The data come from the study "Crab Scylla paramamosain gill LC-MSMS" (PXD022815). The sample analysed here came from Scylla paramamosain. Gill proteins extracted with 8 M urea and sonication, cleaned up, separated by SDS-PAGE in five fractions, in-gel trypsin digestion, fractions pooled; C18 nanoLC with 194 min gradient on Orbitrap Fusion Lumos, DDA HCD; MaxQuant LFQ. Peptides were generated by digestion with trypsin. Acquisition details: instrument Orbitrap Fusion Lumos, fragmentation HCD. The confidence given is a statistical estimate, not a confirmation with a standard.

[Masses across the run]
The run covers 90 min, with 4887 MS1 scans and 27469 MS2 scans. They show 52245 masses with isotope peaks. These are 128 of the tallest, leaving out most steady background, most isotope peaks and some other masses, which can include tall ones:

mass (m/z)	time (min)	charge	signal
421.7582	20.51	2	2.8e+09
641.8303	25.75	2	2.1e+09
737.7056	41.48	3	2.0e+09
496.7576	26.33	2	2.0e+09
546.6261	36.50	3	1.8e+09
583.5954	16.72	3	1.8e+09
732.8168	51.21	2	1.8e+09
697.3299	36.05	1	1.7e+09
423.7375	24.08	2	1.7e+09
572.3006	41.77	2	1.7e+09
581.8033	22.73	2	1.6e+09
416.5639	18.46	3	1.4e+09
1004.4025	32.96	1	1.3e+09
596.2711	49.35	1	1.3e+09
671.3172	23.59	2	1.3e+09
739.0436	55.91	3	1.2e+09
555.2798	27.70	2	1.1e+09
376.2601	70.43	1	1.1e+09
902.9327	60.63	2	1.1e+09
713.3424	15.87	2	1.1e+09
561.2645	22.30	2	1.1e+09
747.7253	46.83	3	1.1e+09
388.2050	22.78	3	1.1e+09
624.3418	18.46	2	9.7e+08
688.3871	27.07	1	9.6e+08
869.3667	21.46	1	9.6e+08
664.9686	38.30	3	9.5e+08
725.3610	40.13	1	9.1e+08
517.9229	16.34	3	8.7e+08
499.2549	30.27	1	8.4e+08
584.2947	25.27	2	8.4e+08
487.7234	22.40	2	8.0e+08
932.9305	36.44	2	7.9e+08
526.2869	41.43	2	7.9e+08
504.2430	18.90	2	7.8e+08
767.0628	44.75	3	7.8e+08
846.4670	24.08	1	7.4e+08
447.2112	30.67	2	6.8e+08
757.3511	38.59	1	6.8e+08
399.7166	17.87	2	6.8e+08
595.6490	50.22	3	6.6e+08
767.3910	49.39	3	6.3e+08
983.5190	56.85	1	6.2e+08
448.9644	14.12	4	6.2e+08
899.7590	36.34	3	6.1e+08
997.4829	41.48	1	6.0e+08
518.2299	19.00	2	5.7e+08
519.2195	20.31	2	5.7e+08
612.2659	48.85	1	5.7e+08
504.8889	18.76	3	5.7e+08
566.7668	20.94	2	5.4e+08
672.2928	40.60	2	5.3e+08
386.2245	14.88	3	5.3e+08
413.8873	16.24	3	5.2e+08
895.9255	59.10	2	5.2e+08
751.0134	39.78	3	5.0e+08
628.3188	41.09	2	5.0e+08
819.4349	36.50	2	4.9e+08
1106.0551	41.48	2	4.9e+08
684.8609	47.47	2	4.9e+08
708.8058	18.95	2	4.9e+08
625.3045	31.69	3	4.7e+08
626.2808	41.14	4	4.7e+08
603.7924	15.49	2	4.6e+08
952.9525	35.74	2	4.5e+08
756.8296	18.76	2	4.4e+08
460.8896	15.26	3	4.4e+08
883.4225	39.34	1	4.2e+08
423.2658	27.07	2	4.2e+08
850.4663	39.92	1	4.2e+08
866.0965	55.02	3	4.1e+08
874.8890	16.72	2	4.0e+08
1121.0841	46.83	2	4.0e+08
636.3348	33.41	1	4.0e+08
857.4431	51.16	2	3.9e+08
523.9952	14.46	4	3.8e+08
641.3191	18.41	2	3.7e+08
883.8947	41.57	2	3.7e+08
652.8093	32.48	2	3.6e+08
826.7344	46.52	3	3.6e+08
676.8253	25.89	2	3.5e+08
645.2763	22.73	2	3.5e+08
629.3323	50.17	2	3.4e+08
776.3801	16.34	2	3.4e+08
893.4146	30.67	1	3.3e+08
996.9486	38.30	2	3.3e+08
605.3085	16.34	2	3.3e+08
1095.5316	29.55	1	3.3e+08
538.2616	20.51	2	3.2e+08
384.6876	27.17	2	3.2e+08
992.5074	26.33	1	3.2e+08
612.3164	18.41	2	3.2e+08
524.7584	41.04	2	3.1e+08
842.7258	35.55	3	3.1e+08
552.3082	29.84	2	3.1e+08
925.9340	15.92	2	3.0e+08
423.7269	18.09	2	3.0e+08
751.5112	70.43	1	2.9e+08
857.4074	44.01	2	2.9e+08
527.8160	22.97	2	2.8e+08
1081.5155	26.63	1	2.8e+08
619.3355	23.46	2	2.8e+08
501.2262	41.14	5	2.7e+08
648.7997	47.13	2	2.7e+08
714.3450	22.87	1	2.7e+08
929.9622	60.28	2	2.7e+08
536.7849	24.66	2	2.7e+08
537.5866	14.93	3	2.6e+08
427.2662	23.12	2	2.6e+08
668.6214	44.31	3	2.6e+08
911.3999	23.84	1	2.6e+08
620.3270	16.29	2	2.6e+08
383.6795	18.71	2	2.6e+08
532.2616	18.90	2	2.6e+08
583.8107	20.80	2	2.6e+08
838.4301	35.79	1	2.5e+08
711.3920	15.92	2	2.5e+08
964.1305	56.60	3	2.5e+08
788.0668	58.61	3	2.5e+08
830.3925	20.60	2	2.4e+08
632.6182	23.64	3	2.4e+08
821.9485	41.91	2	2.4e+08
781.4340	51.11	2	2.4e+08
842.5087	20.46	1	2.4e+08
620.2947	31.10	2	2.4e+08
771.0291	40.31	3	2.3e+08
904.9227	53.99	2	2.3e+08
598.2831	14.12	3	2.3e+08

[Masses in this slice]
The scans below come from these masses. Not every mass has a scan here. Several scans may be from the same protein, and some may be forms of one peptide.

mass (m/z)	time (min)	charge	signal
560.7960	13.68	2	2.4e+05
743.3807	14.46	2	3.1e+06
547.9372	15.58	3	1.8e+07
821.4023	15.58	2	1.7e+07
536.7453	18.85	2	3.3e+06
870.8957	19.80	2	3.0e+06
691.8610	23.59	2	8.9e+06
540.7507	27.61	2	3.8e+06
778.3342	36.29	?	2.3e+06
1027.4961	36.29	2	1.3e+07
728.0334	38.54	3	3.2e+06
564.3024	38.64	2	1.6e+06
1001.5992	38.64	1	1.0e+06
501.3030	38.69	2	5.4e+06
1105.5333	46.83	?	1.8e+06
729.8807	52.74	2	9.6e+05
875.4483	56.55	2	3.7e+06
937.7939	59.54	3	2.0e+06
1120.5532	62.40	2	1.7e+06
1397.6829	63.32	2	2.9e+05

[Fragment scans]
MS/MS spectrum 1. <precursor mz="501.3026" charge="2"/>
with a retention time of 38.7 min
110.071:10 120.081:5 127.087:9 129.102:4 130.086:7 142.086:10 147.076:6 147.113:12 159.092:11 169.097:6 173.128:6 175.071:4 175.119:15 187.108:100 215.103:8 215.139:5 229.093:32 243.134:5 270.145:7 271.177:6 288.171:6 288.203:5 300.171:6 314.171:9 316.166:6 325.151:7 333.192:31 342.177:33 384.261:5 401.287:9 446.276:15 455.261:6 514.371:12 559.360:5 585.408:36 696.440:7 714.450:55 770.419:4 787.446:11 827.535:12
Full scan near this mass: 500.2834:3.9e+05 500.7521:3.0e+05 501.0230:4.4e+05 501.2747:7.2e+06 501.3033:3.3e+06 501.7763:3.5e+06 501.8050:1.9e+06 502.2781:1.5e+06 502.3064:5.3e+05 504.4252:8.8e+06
Candidate peptides:
* SSIEAILIR (0.99)
Peak annotations: a2+ at 147.08, b2+ at 175.07, y1+ at 175.12, b3-H2O+ at 270.15, y2-NH3+ at 271.18, y2+ at 288.20, internal-IEA at 314.17, y3-NH3+ at 384.26, y3+ at 401.29, y4+ at 514.37, y5+ at 585.41, y6-H2O+ at 696.44, y6+ at 714.45, y7+ at 827.54

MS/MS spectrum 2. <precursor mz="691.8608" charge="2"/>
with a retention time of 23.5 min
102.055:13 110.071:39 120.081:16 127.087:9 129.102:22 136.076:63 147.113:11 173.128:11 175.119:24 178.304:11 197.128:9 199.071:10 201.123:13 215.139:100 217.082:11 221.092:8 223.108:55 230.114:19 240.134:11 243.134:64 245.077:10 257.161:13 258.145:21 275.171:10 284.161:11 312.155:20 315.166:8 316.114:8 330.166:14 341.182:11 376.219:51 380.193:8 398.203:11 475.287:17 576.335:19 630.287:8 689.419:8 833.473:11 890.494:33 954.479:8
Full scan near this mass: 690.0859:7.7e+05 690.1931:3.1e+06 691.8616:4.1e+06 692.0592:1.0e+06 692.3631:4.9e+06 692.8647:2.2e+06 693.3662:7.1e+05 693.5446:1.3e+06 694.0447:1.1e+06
Candidate peptides:
* LESYGGSLTVTQK (0.99)
Peak annotations: immonium E at 102.06, y1-H2O+ at 129.10, immonium Y at 136.08, y1+ at 147.11, internal-SL-CO at 173.13, internal-ES-H2O at 199.07, internal-SL at 201.12, a2+ at 215.14, internal-ES at 217.08, internal-YG at 221.09, internal-TQ at 230.11, b2+ at 243.13, y2-H2O+ at 257.16, y2-NH3+ at 258.15, y2+ at 275.17, b3-H2O+ at 312.16, internal-GGSL at 315.17, b3+ at 330.17, y3+ at 376.22, y4+ at 475.29, y5+ at 576.34, y6+ at 689.42, y8+ at 833.47, y9+ at 890.49

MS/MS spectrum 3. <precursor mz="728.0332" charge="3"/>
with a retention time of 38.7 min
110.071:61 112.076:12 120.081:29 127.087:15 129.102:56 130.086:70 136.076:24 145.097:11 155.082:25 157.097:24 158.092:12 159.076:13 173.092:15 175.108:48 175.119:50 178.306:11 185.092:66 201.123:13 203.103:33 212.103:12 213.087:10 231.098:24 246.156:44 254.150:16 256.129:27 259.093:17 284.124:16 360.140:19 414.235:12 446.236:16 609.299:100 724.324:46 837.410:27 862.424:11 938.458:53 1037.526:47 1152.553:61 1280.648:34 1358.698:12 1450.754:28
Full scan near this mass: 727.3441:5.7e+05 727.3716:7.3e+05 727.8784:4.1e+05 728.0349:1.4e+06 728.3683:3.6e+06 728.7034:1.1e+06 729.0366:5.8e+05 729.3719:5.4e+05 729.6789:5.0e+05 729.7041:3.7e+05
Candidate peptides:
* TTATEEVGLKDVTLDYAEAR (0.99)
Peak annotations: internal-VG-CO at 129.10, immonium Y at 136.08, internal-TA-CO at 145.10, internal-TA-H2O at 155.08, internal-VG at 157.10, y1-NH3+ at 158.09, internal-TA at 173.09, a2+ at 175.11, y1+ at 175.12, b2-H2O+ at 185.09, internal-VT at 201.12, b2+ at 203.10, internal-TE-H2O at 213.09, internal-TE at 231.10, y2+ at 246.16, b3-H2O+ at 256.13, internal-EE at 259.09, internal-TEE at 360.14, internal-GLKD at 414.24, y4+ at 446.24, y5+ at 609.30, y6+ at 724.32, y7+ at 837.41, y8+ at 938.46, y9+ at 1037.53, y10+ at 1152.55, y11+ at 1280.65, y13+ at 1450.75

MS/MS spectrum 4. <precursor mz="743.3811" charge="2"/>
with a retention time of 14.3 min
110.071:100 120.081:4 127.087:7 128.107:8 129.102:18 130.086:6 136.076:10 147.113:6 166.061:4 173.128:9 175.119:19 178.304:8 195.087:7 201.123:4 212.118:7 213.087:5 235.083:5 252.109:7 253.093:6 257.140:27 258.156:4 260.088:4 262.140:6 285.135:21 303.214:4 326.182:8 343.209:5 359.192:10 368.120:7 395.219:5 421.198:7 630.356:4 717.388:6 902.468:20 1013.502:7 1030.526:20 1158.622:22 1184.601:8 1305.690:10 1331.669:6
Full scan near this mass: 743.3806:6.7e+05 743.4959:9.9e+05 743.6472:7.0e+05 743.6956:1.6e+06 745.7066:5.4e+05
Candidate peptides:
* HFK[Carbamyl]QGQSSLSPAR (0.65)
* [Carbamyl]-HFKQGQSSLSPAR (0.25)
Peak annotations (best match): immonium H at 110.07, immonium F at 120.08, internal-SL-CO at 173.13, y1+ at 175.12, internal-SL at 201.12, a2+ at 257.14, b2+ at 285.14, y3-NH3+ at 326.18, y3+ at 343.21, y6+ at 630.36, y7+ at 717.39, y9+ at 902.47, y10-NH3+ at 1013.50, y10+ at 1030.53, y11-NH3+ at 1184.60, y12-NH3+ at 1331.67

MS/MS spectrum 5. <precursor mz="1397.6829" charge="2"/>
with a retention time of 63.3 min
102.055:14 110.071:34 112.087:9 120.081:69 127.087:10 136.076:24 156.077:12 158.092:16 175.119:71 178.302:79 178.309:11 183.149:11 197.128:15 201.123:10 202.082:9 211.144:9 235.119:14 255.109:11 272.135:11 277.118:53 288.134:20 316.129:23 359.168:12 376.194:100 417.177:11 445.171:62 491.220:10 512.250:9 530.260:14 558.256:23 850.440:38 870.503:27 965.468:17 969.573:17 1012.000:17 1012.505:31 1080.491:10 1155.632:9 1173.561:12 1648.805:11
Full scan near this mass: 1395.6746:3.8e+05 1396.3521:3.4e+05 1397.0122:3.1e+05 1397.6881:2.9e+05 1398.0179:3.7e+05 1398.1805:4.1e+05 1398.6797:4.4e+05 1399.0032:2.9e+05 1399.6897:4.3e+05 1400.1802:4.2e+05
Candidate peptides:
* [Gln->pyro-Glu]-QGFEIVDGNLQNFIRDDLFVDSNR (0.90)
Peak annotations: immonium E at 102.06, immonium R-NH3 at 112.09, immonium F at 120.08, y1-NH3+ at 158.09, y1+ at 175.12, internal-SN at 202.08, y2-NH3+ at 272.14, internal-FE at 277.12, a3+ at 288.13, b3+ at 316.13, y3-NH3+ at 359.17, y3+ at 376.19, a4+ at 417.18, b4+ at 445.17, y4+ at 491.22, a5+ at 530.26, b5+ at 558.26, y7+ at 850.44, y8+ at 965.47, y17++ at 1012.00, y17++ 13C at 1012.51, y9+ at 1080.49

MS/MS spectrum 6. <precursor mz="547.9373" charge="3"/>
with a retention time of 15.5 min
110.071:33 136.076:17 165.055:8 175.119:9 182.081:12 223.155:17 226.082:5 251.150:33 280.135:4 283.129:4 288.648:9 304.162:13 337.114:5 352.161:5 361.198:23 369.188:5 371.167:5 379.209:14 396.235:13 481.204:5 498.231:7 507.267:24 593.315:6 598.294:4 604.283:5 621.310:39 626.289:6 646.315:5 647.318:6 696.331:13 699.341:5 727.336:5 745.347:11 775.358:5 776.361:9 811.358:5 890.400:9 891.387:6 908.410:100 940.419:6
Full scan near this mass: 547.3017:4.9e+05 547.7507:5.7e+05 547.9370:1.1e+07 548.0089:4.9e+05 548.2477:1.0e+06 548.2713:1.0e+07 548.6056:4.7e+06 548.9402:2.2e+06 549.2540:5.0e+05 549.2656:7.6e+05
Candidate peptides:
* HLQQNIPDREQTY (0.99)
Peak annotations: immonium H at 110.07, immonium Y at 136.08, y1+ at 182.08, a2+ at 223.16, b2+ at 251.15, y2+ at 283.13, b3-H2O+ at 361.20, internal-PDR at 369.19, internal-QQN at 371.17, b3+ at 379.21, internal-PDRE at 498.23, b4+ at 507.27, a5+ at 593.32, b5-NH3+ at 604.28, b5+ at 621.31, internal-PDREQ at 626.29, y5+ at 696.33, internal-PDREQT at 727.34, y6+ at 811.36, y7-H2O+ at 890.40, y7-NH3+ at 891.39, y7+ at 908.41

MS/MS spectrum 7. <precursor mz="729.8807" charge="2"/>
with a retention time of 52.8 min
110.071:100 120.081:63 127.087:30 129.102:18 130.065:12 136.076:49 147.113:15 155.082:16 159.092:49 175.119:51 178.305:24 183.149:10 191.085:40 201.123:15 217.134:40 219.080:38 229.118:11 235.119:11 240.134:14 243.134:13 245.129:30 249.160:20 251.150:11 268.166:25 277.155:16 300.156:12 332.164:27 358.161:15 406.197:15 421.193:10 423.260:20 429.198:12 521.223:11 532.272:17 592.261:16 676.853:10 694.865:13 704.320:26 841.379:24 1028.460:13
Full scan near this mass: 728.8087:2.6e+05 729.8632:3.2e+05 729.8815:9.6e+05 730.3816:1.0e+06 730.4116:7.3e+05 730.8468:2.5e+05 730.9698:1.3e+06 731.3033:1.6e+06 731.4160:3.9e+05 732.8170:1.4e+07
Candidate peptides:
* M[Oxidation]ALADLEYIYIK (0.30)
Peak annotations: y1-H2O+ at 129.10, immonium Y at 136.08, y1+ at 147.11, b2-CH4SO+ at 155.08, a2+ at 191.09, b2+ at 219.08, b3-CH4SO+ at 268.17, b3+ at 332.16, y3+ at 423.26

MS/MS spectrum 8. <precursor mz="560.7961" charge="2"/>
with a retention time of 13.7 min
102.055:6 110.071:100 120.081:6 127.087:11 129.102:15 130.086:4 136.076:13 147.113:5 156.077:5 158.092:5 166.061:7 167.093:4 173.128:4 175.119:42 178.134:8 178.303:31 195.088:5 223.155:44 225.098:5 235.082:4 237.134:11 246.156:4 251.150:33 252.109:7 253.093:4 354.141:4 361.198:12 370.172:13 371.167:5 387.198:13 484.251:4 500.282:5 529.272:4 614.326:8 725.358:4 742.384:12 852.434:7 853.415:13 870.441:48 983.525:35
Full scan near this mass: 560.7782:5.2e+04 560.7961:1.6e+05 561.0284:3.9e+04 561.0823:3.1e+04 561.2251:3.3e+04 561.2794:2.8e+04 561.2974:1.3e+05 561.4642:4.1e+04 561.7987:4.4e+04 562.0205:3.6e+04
Relative to scan 6, the neutral mass is about 521.21 Da lighter. Recurring here: scan 6's b2+. Moved by the same mass: scan 6's y5+ to 175.12 (y1+ here), y7+ to 387.20 (y3+ here).
Candidate peptides:
* HLQQNIPDR (0.99)
Peak annotations: immonium H at 110.07, y1-NH3+ at 158.09, y1+ at 175.12, a2+ at 223.16, b2+ at 251.15, b3-H2O+ at 361.20, y3-NH3+ at 370.17, internal-QQN at 371.17, y3+ at 387.20, internal-LQQN at 484.25, y4+ at 500.28, y5+ at 614.33, y6-NH3+ at 725.36, y6+ at 742.38, y7-H2O+ at 852.43, y7-NH3+ at 853.42, y7+ at 870.44, y8+ at 983.53

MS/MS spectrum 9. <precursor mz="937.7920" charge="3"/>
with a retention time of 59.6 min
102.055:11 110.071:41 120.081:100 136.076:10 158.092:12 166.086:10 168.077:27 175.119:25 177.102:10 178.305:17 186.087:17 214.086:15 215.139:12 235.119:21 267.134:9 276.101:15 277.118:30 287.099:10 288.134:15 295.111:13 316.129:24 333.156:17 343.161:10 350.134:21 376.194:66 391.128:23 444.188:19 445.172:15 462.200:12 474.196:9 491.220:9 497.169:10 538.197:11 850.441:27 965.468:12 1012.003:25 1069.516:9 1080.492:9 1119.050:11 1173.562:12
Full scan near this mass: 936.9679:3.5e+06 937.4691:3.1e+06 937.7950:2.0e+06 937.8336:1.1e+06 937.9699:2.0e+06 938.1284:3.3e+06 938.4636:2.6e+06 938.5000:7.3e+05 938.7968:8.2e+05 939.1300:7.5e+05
Compared with scan 5, the neutral mass is about 17.00 Da heavier. The peaks in common include scan 5's y1+, y3+, y4+, y7+, y8+, y9+ and y17++.
Candidate peptides:
* QGFEIVDGNLQNFIRDDLFVDSNR (0.99)
Peak annotations: immonium E at 102.06, immonium F at 120.08, a2+ at 158.09, b2-H2O+ at 168.08, y1+ at 175.12, b2+ at 186.09, internal-FE at 277.12, internal-DGN at 287.10, b3-NH3+ at 316.13, b3+ at 333.16, y3+ at 376.19, b4-H2O+ at 444.19, b4-NH3+ at 445.17, b4+ at 462.20, y4-NH3+ at 474.20, y4+ at 491.22, y7+ at 850.44, y8+ at 965.47, y17++ at 1012.00, y18++ at 1069.52, y9+ at 1080.49, y19++ at 1119.05

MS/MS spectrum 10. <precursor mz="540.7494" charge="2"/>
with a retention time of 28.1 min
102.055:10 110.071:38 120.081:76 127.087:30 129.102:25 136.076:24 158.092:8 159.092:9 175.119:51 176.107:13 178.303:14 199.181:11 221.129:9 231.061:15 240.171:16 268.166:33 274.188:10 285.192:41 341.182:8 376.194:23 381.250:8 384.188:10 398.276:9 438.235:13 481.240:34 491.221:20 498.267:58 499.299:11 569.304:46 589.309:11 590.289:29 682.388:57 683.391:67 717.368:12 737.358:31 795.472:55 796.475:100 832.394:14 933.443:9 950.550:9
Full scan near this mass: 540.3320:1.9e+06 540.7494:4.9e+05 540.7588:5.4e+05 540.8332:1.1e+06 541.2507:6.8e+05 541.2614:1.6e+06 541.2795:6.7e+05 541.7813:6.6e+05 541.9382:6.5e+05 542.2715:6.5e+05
Candidate peptides:
* DDLFVDSNR (0.99)
Peak annotations: immonium F at 120.08, y1-NH3+ at 158.09, y1+ at 175.12, b2+ at 231.06, y3+ at 376.19, y6+ at 737.36

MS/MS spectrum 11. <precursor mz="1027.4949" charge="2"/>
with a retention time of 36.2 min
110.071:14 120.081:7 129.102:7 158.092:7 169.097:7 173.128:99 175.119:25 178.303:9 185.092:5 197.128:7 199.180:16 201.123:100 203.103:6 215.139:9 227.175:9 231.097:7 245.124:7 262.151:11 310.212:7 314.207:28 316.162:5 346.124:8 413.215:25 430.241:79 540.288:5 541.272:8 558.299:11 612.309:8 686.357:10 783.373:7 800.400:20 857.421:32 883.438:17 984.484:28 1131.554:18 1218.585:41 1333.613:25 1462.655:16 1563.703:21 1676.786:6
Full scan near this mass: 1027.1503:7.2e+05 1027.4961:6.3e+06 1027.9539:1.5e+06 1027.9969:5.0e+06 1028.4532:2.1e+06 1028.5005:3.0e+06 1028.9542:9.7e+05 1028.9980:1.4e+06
Candidate peptides:
* TVLLTEDSFTM[Oxidation]NQQPASR (0.90)
Peak annotations: immonium F at 120.08, y1-NH3+ at 158.09, internal-PA at 169.10, a2+ at 173.13, y1+ at 175.12, internal-LT-H2O at 197.13, internal-LL-CO at 199.18, b2+ at 201.12, internal-TE-CO at 203.10, internal-LT at 215.14, internal-LL at 227.18, internal-TE at 231.10, y2-NH3+ at 245.12, y2+ at 262.15, b3+ at 314.21, y3-NH3+ at 316.16, internal-TED at 346.12, y4-NH3+ at 413.22, y4+ at 430.24, y5-H2O+ at 540.29, y5-NH3+ at 541.27, y5+ at 558.30, y6+ at 686.36, y7-NH3+ at 783.37, y7+ at 800.40, y8-CH4SO+ at 883.44, y9-CH4SO+ at 984.48, y10-CH4SO+ at 1131.55, y11-CH4SO+ at 1218.59, y12-CH4SO+ at 1333.61, y13-CH4SO+ at 1462.66, y14-CH4SO+ at 1563.70, y15-CH4SO+ at 1676.79

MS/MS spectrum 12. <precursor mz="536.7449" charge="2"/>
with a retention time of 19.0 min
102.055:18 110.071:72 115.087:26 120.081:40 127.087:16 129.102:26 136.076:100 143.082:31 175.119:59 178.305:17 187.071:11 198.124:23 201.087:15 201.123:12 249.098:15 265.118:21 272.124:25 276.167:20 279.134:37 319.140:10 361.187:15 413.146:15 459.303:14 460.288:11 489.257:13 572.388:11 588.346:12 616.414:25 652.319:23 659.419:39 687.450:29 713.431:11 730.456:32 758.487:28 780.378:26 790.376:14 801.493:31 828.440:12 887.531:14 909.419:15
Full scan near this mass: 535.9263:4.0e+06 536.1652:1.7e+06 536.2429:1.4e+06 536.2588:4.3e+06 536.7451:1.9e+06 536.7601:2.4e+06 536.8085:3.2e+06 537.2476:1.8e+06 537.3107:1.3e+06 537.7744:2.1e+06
Candidate peptides:
* YEQYWQR (0.99)
Peak annotations: immonium E at 102.06, immonium Y at 136.08, y1+ at 175.12, a2+ at 265.12, y3+ at 489.26, y4+ at 652.32, y5+ at 780.38, y6+ at 909.42

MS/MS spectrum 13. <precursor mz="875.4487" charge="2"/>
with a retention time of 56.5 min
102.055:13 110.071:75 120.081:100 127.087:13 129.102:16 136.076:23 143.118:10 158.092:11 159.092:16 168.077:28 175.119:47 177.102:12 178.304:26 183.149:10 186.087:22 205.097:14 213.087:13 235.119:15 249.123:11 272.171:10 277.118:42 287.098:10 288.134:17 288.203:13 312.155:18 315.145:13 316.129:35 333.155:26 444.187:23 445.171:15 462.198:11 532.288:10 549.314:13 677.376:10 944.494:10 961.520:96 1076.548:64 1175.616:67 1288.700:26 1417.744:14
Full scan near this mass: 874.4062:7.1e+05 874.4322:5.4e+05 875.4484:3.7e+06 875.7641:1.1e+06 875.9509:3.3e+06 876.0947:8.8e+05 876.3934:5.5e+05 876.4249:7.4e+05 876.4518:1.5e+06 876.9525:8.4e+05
Compared with scan 9, the neutral mass is about 1061.47 Da lighter. Shared peaks include scan 9's b2+, b3+, b4+ and y1+.
Candidate peptides:
* QGFEIVDGNLQNFIR (0.99)
Peak annotations: immonium E at 102.06, immonium F at 120.08, a2+ at 158.09, b2-H2O+ at 168.08, y1+ at 175.12, internal-GF-CO at 177.10, b2+ at 186.09, internal-GF at 205.10, internal-FE-CO at 249.12, internal-FE at 277.12, internal-DGN at 287.10, y2+ at 288.20, b3-H2O+ at 315.15, b3-NH3+ at 316.13, b3+ at 333.16, b4-H2O+ at 444.19, b4-NH3+ at 445.17, b4+ at 462.20, y4-NH3+ at 532.29, y4+ at 549.31, y5+ at 677.38, y8-NH3+ at 944.49, y8+ at 961.52, y9+ at 1076.55, y10+ at 1175.62, y11+ at 1288.70, y12+ at 1417.74

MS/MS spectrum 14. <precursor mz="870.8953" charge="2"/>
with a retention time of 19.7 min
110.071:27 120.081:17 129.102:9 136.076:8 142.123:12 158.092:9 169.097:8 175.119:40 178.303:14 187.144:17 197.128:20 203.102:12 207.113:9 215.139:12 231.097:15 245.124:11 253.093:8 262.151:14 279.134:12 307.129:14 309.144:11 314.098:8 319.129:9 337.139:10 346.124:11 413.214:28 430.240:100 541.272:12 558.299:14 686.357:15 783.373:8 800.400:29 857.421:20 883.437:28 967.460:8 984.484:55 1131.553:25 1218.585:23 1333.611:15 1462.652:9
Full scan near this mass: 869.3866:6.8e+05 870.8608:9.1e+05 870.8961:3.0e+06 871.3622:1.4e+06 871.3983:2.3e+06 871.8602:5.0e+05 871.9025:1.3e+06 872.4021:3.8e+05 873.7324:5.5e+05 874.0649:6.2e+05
Against scan 11, this peptide measures about 313.20 Da lighter. Recurring here: scan 11's y1+, y2+, y4+, y5+, y6+ and y7+.
Candidate peptides:
* LTEDSFTM[Oxidation]NQQPASR (0.99)
Peak annotations: immonium F at 120.08, y1-NH3+ at 158.09, internal-PA at 169.10, y1+ at 175.12, a2+ at 187.14, b2-H2O+ at 197.13, internal-TE-CO at 203.10, b2+ at 215.14, internal-TE at 231.10, y2-NH3+ at 245.12, y2+ at 262.15, internal-TED at 346.12, y4-NH3+ at 413.21, y4+ at 430.24, y5-NH3+ at 541.27, y5+ at 558.30, y6+ at 686.36, y7-NH3+ at 783.37, y7+ at 800.40, y8-CH4SO+ at 883.44, y9-CH4SO+ at 984.48, y10-CH4SO+ at 1131.55, y11-CH4SO+ at 1218.59, y12-CH4SO+ at 1333.61, y13-CH4SO+ at 1462.65

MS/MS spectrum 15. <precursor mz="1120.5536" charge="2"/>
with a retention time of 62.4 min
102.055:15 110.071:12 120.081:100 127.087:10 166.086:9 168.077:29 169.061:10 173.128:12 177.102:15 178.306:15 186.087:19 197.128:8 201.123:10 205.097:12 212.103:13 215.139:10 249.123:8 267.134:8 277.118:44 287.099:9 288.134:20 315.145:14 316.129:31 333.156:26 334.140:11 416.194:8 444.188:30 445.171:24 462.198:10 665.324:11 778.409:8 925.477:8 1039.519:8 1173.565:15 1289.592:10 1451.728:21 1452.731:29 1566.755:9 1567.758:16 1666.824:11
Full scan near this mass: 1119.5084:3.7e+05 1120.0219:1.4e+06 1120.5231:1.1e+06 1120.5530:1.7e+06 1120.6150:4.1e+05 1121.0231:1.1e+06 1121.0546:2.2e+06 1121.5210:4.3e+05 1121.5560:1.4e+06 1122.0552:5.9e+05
Compared with scan 13, the neutral mass is about 490.21 Da heavier. The peaks in common include that scan's b2+, b3+ and b4+. Moved by the same mass: scan 13's y1+ to 665.32 (y5+ here), y2+ to 778.41 (y6+ here), y4+ to 1039.52 (y8+ here), y8+ to 1451.73 (y12+ here), y9+ to 1566.76 (y13+ here).
Candidate peptides:
* QGFEIVDGNLQNFIRDDLF (0.99)
Peak annotations: immonium E at 102.06, immonium F at 120.08, y1+ at 166.09, b2-H2O+ at 168.08, b2-NH3+ at 169.06, internal-GF-CO at 177.10, b2+ at 186.09, internal-GF at 205.10, internal-FE-CO at 249.12, internal-FE at 277.12, internal-DGN at 287.10, b3-H2O+ at 315.15, b3-NH3+ at 316.13, b3+ at 333.16, internal-GFE at 334.14, b4-H2O+ at 444.19, b4-NH3+ at 445.17, b4+ at 462.20, y5+ at 665.32, y6+ at 778.41, y7+ at 925.48, y8+ at 1039.52, y12+ at 1451.73, y12+ 13C at 1452.73, y13+ at 1566.76, y13+ 13C at 1567.76

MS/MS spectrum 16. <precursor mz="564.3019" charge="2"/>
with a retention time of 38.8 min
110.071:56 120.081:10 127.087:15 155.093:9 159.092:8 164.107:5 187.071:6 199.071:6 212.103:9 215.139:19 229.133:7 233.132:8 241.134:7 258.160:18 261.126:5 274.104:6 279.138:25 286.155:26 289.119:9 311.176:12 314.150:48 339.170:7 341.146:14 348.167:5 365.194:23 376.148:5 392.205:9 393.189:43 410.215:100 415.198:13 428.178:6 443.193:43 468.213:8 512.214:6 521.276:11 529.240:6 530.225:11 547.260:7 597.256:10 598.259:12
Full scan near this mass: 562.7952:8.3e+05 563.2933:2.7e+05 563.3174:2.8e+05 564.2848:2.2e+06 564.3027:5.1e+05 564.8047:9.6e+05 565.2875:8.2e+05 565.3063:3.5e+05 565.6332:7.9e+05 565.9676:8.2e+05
Candidate peptides: no peptide assigned

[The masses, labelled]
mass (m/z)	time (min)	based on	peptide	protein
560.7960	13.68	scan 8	HLQQNIPDR	Basement membrane-specific heparan sulfate proteoglycan core protein (A0AAW0UMJ9)
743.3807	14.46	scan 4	HFK[Carbamyl]QGQSSLSPAR (site uncertain)	Basement membrane-specific heparan sulfate proteoglycan core protein (A0AAW0UMJ9)
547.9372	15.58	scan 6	HLQQNIPDREQTY	Basement membrane-specific heparan sulfate proteoglycan core protein (A0AAW0UMJ9)
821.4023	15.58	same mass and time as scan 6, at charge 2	HLQQNIPDREQTY	Basement membrane-specific heparan sulfate proteoglycan core protein (A0AAW0UMJ9)
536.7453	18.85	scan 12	YEQYWQR	Basement membrane-specific heparan sulfate proteoglycan core protein (A0AAW0UMJ9)
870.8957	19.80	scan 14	LTEDSFTM[Oxidation]NQQPASR	Basement membrane-specific heparan sulfate proteoglycan core protein (A0AAW0UMJ9)
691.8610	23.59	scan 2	LESYGGSLTVTQK	Basement membrane-specific heparan sulfate proteoglycan core protein (A0AAW0UMJ9)
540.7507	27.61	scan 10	DDLFVDSNR	Basement membrane-specific heparan sulfate proteoglycan core protein (A0AAW0UMJ9)
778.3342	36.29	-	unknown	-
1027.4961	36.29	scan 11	TVLLTEDSFTM[Oxidation]NQQPASR	Basement membrane-specific heparan sulfate proteoglycan core protein (A0AAW0UMJ9)
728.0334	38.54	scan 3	TTATEEVGLKDVTLDYAEAR	Basement membrane-specific heparan sulfate proteoglycan core protein (A0AAW0UMJ9)
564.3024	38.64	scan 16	unknown	-
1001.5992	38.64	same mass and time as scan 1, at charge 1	SSIEAILIR	Basement membrane-specific heparan sulfate proteoglycan core protein (A0AAW0UMJ9)
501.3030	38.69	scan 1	SSIEAILIR	Basement membrane-specific heparan sulfate proteoglycan core protein (A0AAW0UMJ9)
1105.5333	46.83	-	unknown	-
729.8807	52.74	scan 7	M[Oxidation]ALADLEYIYIK (only a guess)	Basement membrane-specific heparan sulfate proteoglycan core protein (A0AAW0UMJ9), if the peptide is right
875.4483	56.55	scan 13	QGFEIVDGNLQNFIR	Basement membrane-specific heparan sulfate proteoglycan core protein (A0AAW0UMJ9)
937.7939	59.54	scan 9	QGFEIVDGNLQNFIRDDLFVDSNR	Basement membrane-specific heparan sulfate proteoglycan core protein (A0AAW0UMJ9)
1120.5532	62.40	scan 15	QGFEIVDGNLQNFIRDDLF	Basement membrane-specific heparan sulfate proteoglycan core protein (A0AAW0UMJ9)
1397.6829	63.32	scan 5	[Gln->pyro-Glu]-QGFEIVDGNLQNFIRDDLFVDSNR	Basement membrane-specific heparan sulfate proteoglycan core protein (A0AAW0UMJ9)

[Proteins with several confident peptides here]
- Scans 1, 2, 3, 4, 5, 6, 8, 9, 10, 11, 12, 13, 14 and 15: 13 peptides of Basement membrane-specific heparan sulfate proteoglycan core protein (O3P69_003490, A0AAW0UMJ9). These scans cover residues 424-447, 516-528, 537-543, 571-590, 814-826, 858-888 and 896-904 of its 2735 residues. Scan 7 may belong here too.